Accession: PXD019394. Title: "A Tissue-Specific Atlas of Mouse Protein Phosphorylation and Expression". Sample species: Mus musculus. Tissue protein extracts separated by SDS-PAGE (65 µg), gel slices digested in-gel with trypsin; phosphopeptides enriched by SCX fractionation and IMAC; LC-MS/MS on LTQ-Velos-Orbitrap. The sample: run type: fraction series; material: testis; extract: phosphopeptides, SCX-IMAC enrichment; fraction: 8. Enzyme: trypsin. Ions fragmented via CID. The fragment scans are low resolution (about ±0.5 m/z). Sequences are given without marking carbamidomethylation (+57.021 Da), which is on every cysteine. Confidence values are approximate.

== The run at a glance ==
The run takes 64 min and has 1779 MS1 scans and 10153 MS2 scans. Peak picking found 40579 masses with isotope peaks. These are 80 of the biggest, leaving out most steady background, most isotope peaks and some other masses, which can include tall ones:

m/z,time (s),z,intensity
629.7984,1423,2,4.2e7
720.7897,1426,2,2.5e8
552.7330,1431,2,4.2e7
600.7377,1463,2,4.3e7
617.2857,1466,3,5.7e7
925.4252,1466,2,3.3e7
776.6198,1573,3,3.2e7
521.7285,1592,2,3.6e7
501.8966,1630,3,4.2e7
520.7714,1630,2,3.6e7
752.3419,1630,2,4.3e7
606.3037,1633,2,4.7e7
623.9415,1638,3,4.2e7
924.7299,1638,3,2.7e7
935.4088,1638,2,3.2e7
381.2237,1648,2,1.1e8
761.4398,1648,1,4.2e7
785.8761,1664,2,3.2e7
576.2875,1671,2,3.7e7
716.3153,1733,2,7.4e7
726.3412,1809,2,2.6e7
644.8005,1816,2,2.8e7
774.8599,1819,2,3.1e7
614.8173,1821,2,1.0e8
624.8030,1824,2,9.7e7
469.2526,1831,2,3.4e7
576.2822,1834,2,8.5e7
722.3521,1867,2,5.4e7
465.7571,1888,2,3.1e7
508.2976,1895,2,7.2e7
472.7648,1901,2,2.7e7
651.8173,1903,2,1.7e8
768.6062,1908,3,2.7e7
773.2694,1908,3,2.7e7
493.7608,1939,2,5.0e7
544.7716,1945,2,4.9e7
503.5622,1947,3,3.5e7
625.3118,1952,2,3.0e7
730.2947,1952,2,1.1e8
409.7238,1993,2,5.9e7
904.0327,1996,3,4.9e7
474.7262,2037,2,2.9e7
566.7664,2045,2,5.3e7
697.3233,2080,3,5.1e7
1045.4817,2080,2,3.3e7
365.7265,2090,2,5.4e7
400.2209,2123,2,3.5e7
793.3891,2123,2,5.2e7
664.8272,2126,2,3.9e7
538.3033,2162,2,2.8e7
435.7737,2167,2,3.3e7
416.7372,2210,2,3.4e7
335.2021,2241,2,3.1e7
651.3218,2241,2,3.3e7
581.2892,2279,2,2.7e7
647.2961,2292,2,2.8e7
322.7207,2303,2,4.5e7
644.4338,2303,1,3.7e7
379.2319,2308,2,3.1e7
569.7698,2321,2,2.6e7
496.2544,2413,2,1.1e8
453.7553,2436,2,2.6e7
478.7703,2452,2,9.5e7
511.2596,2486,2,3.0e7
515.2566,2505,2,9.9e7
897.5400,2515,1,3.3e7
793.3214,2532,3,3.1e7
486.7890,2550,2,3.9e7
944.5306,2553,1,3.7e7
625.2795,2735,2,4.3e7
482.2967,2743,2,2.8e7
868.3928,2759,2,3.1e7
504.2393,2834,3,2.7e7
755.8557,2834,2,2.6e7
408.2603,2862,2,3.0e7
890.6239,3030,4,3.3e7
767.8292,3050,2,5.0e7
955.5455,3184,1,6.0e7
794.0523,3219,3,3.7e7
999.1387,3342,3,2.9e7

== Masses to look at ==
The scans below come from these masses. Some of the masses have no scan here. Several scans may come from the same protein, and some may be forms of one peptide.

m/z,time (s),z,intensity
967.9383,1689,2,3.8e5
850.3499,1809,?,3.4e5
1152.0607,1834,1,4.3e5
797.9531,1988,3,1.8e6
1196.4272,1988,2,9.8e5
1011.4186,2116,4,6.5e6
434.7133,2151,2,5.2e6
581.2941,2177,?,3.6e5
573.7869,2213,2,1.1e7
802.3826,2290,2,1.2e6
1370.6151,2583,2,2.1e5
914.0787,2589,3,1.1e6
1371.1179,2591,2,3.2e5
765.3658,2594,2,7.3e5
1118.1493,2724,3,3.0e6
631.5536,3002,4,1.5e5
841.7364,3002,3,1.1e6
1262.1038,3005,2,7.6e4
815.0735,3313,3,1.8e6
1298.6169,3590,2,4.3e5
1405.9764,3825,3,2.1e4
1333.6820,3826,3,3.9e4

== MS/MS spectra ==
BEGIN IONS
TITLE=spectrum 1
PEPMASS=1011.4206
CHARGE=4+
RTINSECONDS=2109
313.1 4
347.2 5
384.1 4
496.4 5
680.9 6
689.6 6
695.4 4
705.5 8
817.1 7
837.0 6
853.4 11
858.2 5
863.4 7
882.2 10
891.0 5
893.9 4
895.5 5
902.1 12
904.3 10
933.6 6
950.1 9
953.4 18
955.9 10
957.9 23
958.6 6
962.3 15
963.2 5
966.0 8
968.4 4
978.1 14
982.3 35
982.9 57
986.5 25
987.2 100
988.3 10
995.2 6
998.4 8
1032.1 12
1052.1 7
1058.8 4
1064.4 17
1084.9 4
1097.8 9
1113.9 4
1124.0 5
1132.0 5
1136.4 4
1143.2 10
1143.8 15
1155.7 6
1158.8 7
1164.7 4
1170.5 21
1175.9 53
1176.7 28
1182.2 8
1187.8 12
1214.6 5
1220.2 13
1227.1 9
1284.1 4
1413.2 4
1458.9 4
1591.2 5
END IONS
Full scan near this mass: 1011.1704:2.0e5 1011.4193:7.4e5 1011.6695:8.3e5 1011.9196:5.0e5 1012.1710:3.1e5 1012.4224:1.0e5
Possible peptides: no reliable match

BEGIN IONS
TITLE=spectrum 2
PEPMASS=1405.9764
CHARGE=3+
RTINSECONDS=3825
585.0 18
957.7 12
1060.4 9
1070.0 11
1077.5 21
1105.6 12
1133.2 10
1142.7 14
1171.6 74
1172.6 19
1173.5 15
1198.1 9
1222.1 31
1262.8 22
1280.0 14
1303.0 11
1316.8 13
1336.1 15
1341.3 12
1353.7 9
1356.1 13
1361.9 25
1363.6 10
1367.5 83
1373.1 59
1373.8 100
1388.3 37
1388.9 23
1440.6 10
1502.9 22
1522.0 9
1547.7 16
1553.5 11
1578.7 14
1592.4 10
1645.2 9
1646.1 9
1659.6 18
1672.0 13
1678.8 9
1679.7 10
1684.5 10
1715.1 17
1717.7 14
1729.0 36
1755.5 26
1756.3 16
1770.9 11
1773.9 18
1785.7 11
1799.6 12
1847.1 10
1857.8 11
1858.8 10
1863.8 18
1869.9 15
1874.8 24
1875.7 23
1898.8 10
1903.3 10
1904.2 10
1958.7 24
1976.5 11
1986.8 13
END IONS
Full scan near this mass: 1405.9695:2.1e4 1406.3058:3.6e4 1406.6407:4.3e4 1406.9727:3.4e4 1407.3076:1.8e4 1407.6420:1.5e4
Possible peptides: {"FKVQGEAVSNIQENTQTPTVQEESEEEEVDET(ph)GVEVK": "50%", "FKVQGEAVSNIQENTQTPTVQEES(ph)EEEEVDETGVEVK": "25%", "FKVQGEAVSNIQENTQTPT(ph)VQEESEEEEVDETGVEVK": "10%"}
The fragments leave the site open.
Peak assignments (top candidate): 1060.4 [b10] | 1077.5 [b20-H2O²⁺] | 1171.6 [y20²⁺] | 1222.1 [y21²⁺] | 1280.0 [b23²⁺] | 1373.8 [precursor-H3PO4³⁺] | 1522.0 [y26²⁺] | 1553.5 [y13-H2O] | 1578.7 [y27²⁺] | 1729.0 [y30²⁺] | 1773.9 [b16] | 1857.8 [y33²⁺ or b17-NH3] | 1874.8 [b17] | 1875.7 [b17+i] | 1898.8 [y16-H2O]

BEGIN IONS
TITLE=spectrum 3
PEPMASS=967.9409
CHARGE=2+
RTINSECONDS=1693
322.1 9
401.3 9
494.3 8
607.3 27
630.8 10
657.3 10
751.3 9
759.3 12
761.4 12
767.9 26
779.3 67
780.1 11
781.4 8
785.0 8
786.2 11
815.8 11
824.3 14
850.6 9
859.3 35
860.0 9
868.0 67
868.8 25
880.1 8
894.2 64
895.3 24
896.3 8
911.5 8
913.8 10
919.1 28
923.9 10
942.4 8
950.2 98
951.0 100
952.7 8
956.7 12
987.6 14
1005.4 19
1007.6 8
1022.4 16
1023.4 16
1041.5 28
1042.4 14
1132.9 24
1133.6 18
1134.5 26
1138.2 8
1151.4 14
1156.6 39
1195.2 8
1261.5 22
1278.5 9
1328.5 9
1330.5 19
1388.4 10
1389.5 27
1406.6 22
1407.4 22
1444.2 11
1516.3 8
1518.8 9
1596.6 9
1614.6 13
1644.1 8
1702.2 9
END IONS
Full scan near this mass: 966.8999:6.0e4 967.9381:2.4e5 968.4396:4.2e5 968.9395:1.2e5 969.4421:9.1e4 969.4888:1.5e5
Possible peptides: {"SLSLQQQQQDGDNGDSSK": "99%"}
Peak assignments: 401.3 [b4] | 607.3 [y6] | 630.8 [y12-H2O²⁺] | 657.3 [b6] | 761.4 [y8-H2O] | 767.9 [y14²⁺] | 779.3 [y8] | 780.1 [y8+i] | 824.3 [y15²⁺] | 868.0 [y16²⁺] | 894.2 [y9] | 895.3 [y9+i] | 1005.4 [y10-NH3] | 1022.4 [y10] | 1041.5 [b9] | 1042.4 [b9+i] | 1156.6 [b10] | 1261.5 [y12-NH3] | 1278.5 [y12] | 1328.5 [b12] | 1406.6 [y13] | 1407.4 [y13+i] | 1614.6 [b15]

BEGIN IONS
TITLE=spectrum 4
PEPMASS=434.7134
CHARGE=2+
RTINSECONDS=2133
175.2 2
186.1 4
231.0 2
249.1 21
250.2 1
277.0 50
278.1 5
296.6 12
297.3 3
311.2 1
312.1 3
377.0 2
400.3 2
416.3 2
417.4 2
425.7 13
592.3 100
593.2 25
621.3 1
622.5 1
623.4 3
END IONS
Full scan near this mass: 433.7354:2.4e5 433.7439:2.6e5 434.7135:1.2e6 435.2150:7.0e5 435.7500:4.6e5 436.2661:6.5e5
Possible peptides: unknown

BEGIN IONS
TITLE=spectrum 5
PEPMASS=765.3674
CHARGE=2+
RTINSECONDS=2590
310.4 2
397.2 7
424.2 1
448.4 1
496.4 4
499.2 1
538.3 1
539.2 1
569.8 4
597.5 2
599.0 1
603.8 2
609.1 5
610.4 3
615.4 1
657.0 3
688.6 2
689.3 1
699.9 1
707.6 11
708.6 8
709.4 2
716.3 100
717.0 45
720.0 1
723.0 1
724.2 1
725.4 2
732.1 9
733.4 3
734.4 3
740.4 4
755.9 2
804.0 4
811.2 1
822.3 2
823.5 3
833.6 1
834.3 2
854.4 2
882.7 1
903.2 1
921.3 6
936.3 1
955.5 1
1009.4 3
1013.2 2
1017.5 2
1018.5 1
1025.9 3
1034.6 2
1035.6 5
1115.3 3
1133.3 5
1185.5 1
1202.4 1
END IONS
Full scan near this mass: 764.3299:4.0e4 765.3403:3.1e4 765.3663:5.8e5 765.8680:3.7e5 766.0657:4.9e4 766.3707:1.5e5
Possible peptides: {"(pyro)-QNS(ph)KDSVVLVSYK": "55%", "(pyro)-QNSKDS(ph)VVLVSYK": "40%"}
The fragments leave the site open.
Peak assignments (top candidate): 397.2 [y3] | 538.3 [b5-H3PO4] | 603.8 [y11-H3PO4²⁺] | 716.3 [precursor-H3PO4²⁺] | 822.3 [b7] | 823.5 [b8-H3PO4] | 921.3 [b8] | 1009.4 [y9] | 1035.6 [b10-H3PO4] | 1115.3 [b10-H2O] | 1133.3 [b10]

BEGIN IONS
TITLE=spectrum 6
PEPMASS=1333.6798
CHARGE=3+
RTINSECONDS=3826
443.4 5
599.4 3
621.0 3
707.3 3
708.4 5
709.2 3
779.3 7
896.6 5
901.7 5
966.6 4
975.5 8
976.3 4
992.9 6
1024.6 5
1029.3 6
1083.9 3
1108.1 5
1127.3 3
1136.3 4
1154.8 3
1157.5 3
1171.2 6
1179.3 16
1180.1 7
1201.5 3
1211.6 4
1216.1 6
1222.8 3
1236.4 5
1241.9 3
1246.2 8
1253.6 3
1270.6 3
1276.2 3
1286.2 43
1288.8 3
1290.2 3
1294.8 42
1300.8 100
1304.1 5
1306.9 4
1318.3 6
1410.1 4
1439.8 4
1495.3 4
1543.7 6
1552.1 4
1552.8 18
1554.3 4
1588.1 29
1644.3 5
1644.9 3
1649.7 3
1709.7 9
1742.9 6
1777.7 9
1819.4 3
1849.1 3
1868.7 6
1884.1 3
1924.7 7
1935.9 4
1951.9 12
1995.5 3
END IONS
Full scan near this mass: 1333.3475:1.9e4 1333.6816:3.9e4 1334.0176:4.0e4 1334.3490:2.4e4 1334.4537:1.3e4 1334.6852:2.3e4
Possible peptides: {"S(ph)TSLLELAPKPTSSINTIDTAPLSSVDSLINKFDSQK at M+1": "55%", "STS(ph)LLELAPKPTSSINTIDTAPLSSVDSLINKFDSQK at M+1": "20%", "ST(ph)SLLELAPKPTSSINTIDTAPLSSVDSLINKFDSQK at M+1": "5%"}
The fragments leave the site open.
Peak assignments (top candidate): 975.5 [y18²⁺] | 1179.3 [y10] | 1216.1 [b23²⁺] | 1253.6 [y23²⁺] | 1294.8 [y11] | 1300.8 [precursor-H3PO4³⁺] | 1410.1 [b27²⁺] | 1439.8 [y27²⁺] | 1588.1 [y30²⁺] | 1644.3 [y31²⁺] | 1777.7 [y16] | 1849.1 [y17]

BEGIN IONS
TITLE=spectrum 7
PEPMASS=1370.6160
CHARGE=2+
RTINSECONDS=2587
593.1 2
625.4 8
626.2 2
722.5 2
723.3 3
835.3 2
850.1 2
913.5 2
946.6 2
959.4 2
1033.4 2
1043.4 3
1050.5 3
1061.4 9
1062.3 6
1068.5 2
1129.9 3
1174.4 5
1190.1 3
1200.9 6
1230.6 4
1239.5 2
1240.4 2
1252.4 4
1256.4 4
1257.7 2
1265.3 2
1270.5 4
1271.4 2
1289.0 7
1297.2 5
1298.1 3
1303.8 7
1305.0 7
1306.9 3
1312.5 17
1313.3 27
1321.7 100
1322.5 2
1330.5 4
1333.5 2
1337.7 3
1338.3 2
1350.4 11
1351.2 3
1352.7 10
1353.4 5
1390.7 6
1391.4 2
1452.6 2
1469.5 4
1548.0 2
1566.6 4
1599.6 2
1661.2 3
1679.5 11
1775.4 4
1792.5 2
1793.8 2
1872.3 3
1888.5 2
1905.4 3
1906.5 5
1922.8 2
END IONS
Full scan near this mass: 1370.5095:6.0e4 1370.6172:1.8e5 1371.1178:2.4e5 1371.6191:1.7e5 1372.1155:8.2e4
Possible peptides: {"GGNNRGS(ph)PGALSSDSELPENPYSQVK": "65%", "GGNNRGSPGALSS(ph)DSELPENPYSQVK": "25%", "GGNNRGSPGALS(ph)SDSELPENPYSQVK": "10%"}
The fragments leave the site open.
Peak assignments (top candidate): 625.4 [b7-H3PO4] | 626.2 [b7-H3PO4+i] | 723.3 [b7] | 835.3 [y7] | 850.1 [b10-H3PO4] | 1050.5 [b12-H3PO4] | 1061.4 [y9 or b11] | 1174.4 [y10] | 1252.4 [b14-H3PO4] | 1313.3 [y24²⁺] | 1321.7 [precursor-H3PO4²⁺] | 1350.4 [b14] | 1390.7 [y12] | 1566.6 [b16] | 1679.5 [b17 or y15]

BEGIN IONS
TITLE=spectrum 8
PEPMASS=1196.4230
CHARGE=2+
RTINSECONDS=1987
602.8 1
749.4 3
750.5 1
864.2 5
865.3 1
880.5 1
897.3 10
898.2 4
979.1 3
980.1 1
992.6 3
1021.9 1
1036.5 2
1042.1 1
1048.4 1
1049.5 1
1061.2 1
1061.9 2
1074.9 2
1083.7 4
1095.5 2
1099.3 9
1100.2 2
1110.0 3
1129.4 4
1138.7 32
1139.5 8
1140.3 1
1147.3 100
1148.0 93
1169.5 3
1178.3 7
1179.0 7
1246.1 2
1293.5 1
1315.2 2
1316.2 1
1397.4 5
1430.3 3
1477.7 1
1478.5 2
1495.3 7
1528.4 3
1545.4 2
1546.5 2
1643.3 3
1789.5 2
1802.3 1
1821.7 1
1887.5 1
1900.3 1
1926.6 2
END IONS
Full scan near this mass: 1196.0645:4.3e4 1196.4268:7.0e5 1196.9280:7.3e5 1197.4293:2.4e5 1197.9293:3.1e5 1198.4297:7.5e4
Possible peptides: {"(ac)-MHGHGGYDSDFS(ph)DDEQGGGSSK": "98%"}
Peak assignments: 864.2 [y9] | 865.3 [y9+i] | 897.3 [b8] | 898.2 [b8+i] | 1048.4 [y11-H3PO4] | 1099.3 [b10] | 1100.2 [b10+i] | 1110.0 [y21²⁺] | 1147.3 [precursor-H3PO4²⁺] | 1246.1 [b11] | 1397.4 [y14-H3PO4] | 1430.3 [b13-H3PO4] | 1495.3 [y14] | 1528.4 [b13] | 1545.4 [b14-H3PO4] | 1546.5 [b14-H3PO4+i] | 1643.3 [b14] | 1789.5 [y18-H3PO4] | 1926.6 [y19-H3PO4]

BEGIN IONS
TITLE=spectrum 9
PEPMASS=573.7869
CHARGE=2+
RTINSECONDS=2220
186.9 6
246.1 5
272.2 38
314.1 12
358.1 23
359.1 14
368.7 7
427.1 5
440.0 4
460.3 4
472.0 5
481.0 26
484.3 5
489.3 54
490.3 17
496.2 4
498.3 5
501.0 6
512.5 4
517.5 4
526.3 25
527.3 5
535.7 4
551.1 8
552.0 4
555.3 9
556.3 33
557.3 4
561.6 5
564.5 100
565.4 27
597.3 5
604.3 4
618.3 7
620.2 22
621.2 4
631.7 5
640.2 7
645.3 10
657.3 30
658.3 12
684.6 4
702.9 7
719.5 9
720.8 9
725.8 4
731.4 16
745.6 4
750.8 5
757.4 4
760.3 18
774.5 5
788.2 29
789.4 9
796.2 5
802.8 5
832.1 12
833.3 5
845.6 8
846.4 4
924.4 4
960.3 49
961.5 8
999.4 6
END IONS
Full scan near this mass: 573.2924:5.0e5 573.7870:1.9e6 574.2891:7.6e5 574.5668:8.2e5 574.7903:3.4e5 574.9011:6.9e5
Possible peptides: {"GQQLVMMPN(deam)K": "80%", "GQQLVMMPNK at M+1": "10%"}
A deamidated peptide is hard to tell from a heavier isotope of the unmodified one.
Peak assignments (top candidate): 314.1 [b3] | 490.3 [y4] | 498.3 [a5] | 526.3 [b5] | 527.3 [b5+i] | 564.5 [precursor-H2O²⁺] | 604.3 [y5-NH3] | 640.2 [b6-NH3] | 657.3 [b6] | 658.3 [b6+i]

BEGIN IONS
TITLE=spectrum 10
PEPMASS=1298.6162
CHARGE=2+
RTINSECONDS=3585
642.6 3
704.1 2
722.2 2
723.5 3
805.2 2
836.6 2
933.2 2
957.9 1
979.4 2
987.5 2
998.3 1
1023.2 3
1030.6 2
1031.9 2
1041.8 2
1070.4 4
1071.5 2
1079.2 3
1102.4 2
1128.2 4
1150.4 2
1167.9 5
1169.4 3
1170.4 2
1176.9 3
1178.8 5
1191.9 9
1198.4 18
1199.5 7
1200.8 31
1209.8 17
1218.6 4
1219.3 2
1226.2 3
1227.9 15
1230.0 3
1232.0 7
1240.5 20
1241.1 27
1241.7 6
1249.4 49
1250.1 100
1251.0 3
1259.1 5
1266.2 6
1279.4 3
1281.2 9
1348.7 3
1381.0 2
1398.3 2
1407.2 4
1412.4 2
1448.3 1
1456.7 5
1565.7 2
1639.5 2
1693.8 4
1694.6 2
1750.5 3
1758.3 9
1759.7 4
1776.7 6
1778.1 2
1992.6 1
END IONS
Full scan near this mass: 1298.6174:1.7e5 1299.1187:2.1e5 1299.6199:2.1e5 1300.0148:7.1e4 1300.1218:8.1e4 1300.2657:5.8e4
Possible peptides: {"(pyro)-QTELFAHFIQPAAQKT(ph)PTS(ph)PLK": "75%", "(pyro)-QTELFAHFIQPAAQKTPT(ph)S(ph)PLK": "10%", "(pyro)-QTELFAHFIQPAAQKT(ph)PT(ph)SPLK": "10%"}
The fragments leave the site open.
Peak assignments (top candidate): 722.2 [y6] | 805.2 [y7-H3PO4] | 1070.4 [b9] | 1071.5 [b9+i] | 1079.2 [y19-H3PO4²⁺] | 1128.2 [y19²⁺] | 1198.4 [b10] | 1199.5 [b10+i] | 1250.1 [precursor-H3PO4²⁺] | 1348.7 [b12-H2O] | 1398.3 [y12] | 1565.7 [b14] | 1693.8 [b15] | 1694.6 [b15+i] | 1776.7 [b16-H3PO4]

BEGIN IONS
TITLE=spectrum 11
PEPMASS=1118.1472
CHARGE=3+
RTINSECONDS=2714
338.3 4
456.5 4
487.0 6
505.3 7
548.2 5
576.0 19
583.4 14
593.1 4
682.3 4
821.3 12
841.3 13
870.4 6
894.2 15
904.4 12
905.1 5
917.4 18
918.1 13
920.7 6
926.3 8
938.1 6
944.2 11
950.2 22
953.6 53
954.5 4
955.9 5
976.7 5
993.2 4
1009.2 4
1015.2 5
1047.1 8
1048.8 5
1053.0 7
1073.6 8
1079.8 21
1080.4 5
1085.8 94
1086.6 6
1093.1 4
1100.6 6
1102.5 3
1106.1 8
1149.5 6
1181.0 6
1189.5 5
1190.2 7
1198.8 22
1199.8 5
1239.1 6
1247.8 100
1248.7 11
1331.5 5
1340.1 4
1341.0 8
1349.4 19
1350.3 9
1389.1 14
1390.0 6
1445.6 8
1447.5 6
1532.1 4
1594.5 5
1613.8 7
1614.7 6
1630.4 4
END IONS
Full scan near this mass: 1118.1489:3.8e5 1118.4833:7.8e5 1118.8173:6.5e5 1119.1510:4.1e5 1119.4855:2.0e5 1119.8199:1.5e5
Possible peptides: {"(pyro)-QYDDAPSVPRGPT(ph)PS(ph)PVNEQSSAFVHSSPR": "80%", "(pyro)-QYDDAPS(ph)VPRGPTPS(ph)PVNEQSSAFVHSSPR": "10%"}
The fragments leave the site open.
Peak assignments (top candidate): 487.0 [b4-H2O] | 505.3 [b4] | 576.0 [b5] | 583.4 [y5] | 682.3 [y6] | 821.3 [y15²⁺] | 841.3 [b8-H2O] | 894.2 [y24³⁺] | 926.3 [y25³⁺] | 944.2 [y26-H2O³⁺ or y17-H2O²⁺] | 950.2 [y26³⁺] | 953.6 [y17²⁺] | 1085.8 [precursor-H3PO4³⁺] | 1198.8 [y21²⁺ or y22-H3PO4²⁺] | 1247.8 [y22²⁺] | 1340.1 [y25-H3PO4²⁺] | 1341.0 [y24²⁺] | 1349.4 [b13-H3PO4] | 1350.3 [b13-H3PO4+i] | 1389.1 [y25²⁺] | 1445.6 [y13] | 1447.5 [b13] | 1532.1 [b28-H2O²⁺]

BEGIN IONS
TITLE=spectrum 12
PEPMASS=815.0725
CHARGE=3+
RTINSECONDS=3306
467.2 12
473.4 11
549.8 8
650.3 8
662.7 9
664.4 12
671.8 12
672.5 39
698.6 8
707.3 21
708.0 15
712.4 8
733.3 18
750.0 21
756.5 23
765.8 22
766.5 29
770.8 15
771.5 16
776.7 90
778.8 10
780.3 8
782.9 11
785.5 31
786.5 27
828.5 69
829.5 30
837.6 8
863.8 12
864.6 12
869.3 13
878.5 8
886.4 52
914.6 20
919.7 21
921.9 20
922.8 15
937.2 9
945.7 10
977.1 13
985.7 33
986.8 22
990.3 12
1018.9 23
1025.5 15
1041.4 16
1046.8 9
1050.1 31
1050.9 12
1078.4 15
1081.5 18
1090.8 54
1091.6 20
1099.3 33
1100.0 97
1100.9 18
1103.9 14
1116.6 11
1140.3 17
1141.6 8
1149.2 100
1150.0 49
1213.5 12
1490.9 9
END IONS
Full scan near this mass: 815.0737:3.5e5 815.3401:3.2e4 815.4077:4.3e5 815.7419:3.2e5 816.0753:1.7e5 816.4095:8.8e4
Possible peptides: {"VHGLPTTS(ph)PSGVNMAELAQQVVK": "60%", "VHGLPTTSPS(ph)GVNMAELAQQVVK": "35%"}
The fragments leave the site open.
Peak assignments (top candidate): 473.4 [y4] | 664.4 [b13²⁺] | 672.5 [y6] | 756.5 [b15-H2O²⁺] | 765.8 [b15²⁺] | 782.9 [precursor-H3PO4³⁺] | 785.5 [y7] | 837.6 [b17-H3PO4²⁺] | 869.3 [y16²⁺] | 886.4 [b17²⁺] | 914.6 [y8] | 921.9 [b18²⁺ or y18-H3PO4²⁺] | 937.2 [b19-H3PO4²⁺] | 977.1 [b19-H2O²⁺] | 985.7 [y9] | 986.8 [y9+i] | 1018.9 [y19²⁺] | 1050.1 [b20²⁺] | 1090.8 [b21-H2O²⁺] | 1099.3 [b21²⁺] | 1116.6 [y10] | 1140.3 [b22-H2O²⁺] | 1149.2 [b22²⁺] | 1213.5 [b12]

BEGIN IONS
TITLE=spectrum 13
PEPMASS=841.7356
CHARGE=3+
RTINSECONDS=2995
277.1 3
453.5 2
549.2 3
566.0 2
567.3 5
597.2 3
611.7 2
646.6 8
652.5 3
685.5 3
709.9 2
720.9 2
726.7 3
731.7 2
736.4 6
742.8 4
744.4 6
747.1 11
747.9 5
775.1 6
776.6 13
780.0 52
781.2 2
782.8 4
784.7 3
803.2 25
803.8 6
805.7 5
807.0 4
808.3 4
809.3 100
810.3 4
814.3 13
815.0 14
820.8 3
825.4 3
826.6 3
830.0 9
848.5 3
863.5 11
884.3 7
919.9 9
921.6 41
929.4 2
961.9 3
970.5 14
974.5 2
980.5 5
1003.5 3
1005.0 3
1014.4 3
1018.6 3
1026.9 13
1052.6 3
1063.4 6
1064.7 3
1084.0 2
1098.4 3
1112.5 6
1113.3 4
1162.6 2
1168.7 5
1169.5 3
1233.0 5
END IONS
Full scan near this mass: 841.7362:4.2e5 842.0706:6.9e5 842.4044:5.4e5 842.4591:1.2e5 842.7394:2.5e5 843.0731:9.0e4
Possible peptides: {"VSIGNITLS(ph)PAVSRHS(ph)PVQMNR": "90%", "VSIGNITLS(ph)PAVS(ph)RHSPVQMNR": "5%"}
The fragments leave the site open.
Peak assignments (top candidate): 685.5 [b7] | 744.4 [y6] | 747.1 [y20-H3PO4³⁺] | 780.0 [y13²⁺ or y20³⁺] | 807.0 [b15²⁺] | 809.3 [precursor-H3PO4³⁺] | 814.3 [y14-H3PO4²⁺] | 863.5 [y14²⁺] | 919.9 [y15²⁺] | 921.6 [y16-H3PO4²⁺] | 970.5 [y16²⁺] | 1003.5 [b19-H3PO4²⁺] | 1026.9 [y17²⁺] | 1052.6 [b19²⁺] | 1084.0 [y18²⁺] | 1112.5 [y19²⁺]

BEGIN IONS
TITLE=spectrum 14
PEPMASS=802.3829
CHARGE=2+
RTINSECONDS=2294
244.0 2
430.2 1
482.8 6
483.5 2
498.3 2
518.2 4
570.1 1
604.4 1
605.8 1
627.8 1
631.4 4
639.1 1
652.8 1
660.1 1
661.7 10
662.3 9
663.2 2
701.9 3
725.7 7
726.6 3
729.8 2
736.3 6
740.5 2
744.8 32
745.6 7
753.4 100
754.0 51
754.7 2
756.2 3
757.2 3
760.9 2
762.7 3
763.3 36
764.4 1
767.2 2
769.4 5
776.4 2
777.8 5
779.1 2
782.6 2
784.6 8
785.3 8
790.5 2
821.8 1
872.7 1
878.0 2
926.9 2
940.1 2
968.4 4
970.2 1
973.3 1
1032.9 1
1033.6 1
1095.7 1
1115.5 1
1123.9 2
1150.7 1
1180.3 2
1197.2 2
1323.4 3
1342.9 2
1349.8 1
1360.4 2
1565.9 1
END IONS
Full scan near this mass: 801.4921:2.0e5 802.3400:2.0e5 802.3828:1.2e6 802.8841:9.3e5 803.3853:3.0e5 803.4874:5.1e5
Possible peptides: unassigned

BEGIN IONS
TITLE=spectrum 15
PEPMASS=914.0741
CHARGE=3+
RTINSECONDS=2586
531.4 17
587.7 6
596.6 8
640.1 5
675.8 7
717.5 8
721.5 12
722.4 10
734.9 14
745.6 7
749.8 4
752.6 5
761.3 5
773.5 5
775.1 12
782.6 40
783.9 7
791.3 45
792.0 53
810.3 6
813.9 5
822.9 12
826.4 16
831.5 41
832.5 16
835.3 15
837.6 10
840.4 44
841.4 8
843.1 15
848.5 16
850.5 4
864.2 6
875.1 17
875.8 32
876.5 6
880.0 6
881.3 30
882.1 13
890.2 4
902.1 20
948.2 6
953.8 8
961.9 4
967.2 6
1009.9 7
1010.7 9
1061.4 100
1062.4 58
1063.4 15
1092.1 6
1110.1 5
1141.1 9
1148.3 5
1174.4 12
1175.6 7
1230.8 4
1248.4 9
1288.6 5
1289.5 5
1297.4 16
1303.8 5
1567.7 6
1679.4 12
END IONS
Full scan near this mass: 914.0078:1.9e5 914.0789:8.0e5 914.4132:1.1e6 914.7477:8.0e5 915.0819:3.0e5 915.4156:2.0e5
Possible peptides: {"GGNNRGS(ph)PGALSSDSELPENPYSQVK": "40%", "GGNNRGSPGALS(ph)SDSELPENPYSQVK": "35%", "GGNNRGSPGALSS(ph)DSELPENPYSQVK": "20%"}
The fragments leave the site open.
Peak assignments (top candidate): 531.4 [b11²⁺ or y9²⁺] | 587.7 [y10²⁺] | 675.8 [b14²⁺] | 721.5 [y6] | 734.9 [b16-H3PO4²⁺] | 775.1 [b16-H2O²⁺ or b16-NH3²⁺] | 783.9 [b16²⁺] | 791.3 [b17-H3PO4²⁺] | 831.5 [b17-H2O²⁺ or y15-H2O²⁺] | 835.3 [y7] | 840.4 [y15²⁺ or b17²⁺] | 881.3 [precursor-H3PO4³⁺] | 948.2 [b10] | 1010.7 [b20²⁺] | 1061.4 [y9 or b11] | 1148.3 [b12] | 1174.4 [y10] | 1175.6 [y10+i] | 1248.4 [b25-H3PO4²⁺ or b24²⁺] | 1288.6 [b25-H2O²⁺] | 1297.4 [b25²⁺] | 1679.4 [b17 or y15]

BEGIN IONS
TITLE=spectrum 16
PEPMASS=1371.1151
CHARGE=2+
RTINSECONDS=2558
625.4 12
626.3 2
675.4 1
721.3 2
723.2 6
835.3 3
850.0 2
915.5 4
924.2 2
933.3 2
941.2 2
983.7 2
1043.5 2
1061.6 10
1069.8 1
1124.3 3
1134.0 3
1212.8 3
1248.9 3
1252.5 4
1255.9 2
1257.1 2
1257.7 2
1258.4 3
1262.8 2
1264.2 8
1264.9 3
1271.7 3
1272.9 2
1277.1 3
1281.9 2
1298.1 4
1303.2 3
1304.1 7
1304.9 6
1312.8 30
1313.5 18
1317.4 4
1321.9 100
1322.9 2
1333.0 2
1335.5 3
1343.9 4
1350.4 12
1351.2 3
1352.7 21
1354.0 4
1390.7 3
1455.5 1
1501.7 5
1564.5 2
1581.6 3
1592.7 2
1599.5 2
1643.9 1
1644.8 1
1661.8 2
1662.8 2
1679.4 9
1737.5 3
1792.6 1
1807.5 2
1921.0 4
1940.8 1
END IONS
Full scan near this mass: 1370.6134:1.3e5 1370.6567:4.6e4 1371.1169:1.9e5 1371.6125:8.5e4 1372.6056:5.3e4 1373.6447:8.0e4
Possible peptides: {"GGNNRGS(ph)PGALSSDSELPENPYSQVK at M+1": "80%", "GGNNRGSPGALS(ph)SDSELPENPYSQVK at M+1": "5%"}
The fragments leave the site open.
Peak assignments (top candidate): 625.4 [b7-H3PO4] | 626.3 [b7-H3PO4+i] | 723.2 [b7] | 835.3 [y7] | 1061.6 [y9] | 1252.5 [b14-H3PO4] | 1313.5 [y24²⁺] | 1321.9 [precursor-H3PO4²⁺] | 1350.4 [b14] | 1351.2 [b14+i] | 1390.7 [y12] | 1581.6 [b17-H3PO4] | 1679.4 [b17 or y15] | 1921.0 [y18]

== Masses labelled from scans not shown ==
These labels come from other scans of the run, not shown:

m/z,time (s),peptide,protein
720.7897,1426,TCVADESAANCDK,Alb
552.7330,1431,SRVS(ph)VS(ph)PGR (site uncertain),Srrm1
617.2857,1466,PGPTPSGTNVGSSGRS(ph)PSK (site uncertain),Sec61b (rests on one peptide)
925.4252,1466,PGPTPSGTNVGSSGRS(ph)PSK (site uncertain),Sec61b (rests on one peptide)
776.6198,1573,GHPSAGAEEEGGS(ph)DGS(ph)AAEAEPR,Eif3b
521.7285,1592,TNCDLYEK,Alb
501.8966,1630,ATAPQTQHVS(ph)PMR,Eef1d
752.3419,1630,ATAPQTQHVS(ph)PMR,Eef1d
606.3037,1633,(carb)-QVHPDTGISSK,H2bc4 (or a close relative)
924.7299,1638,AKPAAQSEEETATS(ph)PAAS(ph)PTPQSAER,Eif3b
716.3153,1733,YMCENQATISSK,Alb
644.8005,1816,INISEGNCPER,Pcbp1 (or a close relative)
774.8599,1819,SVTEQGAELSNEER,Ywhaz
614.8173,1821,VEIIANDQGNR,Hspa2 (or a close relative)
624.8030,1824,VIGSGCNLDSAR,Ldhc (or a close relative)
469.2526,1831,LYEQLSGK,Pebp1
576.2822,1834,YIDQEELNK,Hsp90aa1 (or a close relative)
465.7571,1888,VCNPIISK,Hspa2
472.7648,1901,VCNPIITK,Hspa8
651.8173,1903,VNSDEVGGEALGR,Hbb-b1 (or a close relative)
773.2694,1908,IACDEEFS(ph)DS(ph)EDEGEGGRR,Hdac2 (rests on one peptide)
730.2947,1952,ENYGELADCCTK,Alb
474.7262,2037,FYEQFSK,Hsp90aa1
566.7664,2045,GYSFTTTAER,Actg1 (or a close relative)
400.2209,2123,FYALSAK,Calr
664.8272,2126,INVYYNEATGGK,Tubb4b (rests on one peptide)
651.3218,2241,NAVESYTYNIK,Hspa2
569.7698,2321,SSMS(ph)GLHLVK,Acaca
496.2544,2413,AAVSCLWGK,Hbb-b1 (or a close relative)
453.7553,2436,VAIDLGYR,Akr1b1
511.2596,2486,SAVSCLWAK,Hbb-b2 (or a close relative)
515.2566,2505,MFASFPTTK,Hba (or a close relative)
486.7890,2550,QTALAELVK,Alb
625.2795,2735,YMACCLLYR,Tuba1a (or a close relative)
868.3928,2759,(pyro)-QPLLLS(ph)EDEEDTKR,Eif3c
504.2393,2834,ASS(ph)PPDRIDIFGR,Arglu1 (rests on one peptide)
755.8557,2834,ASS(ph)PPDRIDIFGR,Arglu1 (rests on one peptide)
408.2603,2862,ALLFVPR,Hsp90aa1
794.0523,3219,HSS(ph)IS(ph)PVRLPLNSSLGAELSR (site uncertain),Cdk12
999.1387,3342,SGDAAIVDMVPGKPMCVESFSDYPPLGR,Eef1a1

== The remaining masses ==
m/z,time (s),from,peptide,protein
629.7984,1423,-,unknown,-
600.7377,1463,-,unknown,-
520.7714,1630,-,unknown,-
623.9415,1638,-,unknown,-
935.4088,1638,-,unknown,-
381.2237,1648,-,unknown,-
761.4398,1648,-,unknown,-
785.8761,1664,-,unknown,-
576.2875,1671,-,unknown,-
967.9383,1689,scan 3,SLSLQQQQQDGDNGDSSK,Usp47
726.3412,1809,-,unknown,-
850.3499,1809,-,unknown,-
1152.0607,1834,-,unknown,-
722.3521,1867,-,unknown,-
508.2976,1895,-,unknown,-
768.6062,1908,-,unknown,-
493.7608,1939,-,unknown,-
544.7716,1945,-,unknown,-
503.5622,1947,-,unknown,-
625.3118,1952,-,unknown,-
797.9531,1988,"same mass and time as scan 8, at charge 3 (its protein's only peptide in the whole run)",(ac)-MHGHGGYDSDFS(ph)DDEQGGGSSK,Fra10ac1 (rests on one peptide)
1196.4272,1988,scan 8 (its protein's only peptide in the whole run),(ac)-MHGHGGYDSDFS(ph)DDEQGGGSSK,Fra10ac1 (rests on one peptide)
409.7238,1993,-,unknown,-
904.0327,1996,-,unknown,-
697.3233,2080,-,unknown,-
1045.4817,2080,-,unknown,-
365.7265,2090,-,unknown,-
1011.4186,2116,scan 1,unknown,-
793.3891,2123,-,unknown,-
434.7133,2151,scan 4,unknown,-
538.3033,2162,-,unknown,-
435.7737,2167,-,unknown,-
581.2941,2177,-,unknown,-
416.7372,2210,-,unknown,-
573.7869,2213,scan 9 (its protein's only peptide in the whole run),GQQLVMMPN(deam)K (uncertain),Gspt2 (or a close relative) (rests on one peptide)
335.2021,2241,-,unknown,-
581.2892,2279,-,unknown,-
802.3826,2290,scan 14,unknown,-
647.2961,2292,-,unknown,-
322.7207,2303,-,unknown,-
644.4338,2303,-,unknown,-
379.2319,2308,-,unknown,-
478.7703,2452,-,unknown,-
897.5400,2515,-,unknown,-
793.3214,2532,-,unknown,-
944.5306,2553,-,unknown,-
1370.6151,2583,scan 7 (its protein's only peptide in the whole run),GGNNRGS(ph)PGALSSDSELPENPYSQVK (site uncertain),Cgn (rests on one peptide)
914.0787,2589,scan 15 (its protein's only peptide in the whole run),GGNNRGS(ph)PGALSSDSELPENPYSQVK (site uncertain),Cgn (rests on one peptide)
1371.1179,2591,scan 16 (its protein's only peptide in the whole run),GGNNRGS(ph)PGALSSDSELPENPYSQVK at M+1 (site uncertain),Cgn (rests on one peptide)
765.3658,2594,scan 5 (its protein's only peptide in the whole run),(pyro)-QNS(ph)KDSVVLVSYK (site uncertain),Fam135a (rests on one peptide)
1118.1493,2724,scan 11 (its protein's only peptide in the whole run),(pyro)-QYDDAPSVPRGPT(ph)PS(ph)PVNEQSSAFVHSSPR (site uncertain),Jcad (rests on one peptide)
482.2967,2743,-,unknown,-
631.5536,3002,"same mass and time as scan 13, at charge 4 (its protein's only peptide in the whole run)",VSIGNITLS(ph)PAVSRHS(ph)PVQMNR (site uncertain),Fcho2 (rests on one peptide)
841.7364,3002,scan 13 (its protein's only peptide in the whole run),VSIGNITLS(ph)PAVSRHS(ph)PVQMNR (site uncertain),Fcho2 (rests on one peptide)
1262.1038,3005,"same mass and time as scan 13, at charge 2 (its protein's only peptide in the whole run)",VSIGNITLS(ph)PAVSRHS(ph)PVQMNR (site uncertain),Fcho2 (rests on one peptide)
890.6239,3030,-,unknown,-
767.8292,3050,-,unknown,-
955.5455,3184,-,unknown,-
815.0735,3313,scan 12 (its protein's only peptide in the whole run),VHGLPTTS(ph)PSGVNMAELAQQVVK (site uncertain),Tfeb (rests on one peptide)
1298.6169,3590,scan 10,(pyro)-QTELFAHFIQPAAQKT(ph)PTS(ph)PLK (site uncertain),Smarca5
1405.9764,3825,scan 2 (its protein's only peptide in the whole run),FKVQGEAVSNIQENTQTPTVQEESEEEEVDET(ph)GVEVK (site uncertain),Naca (rests on one peptide)
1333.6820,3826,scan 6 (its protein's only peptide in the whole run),S(ph)TSLLELAPKPTSSINTIDTAPLSSVDSLINKFDSQK at M+1 (site uncertain),Cgn (rests on one peptide)

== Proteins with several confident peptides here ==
- Scans 6, 7, 15 and 16: 2 peptides of Cingulin (Cgn, P59242). These scans cover residues 78-103 and 147-183 of its 1191 residues.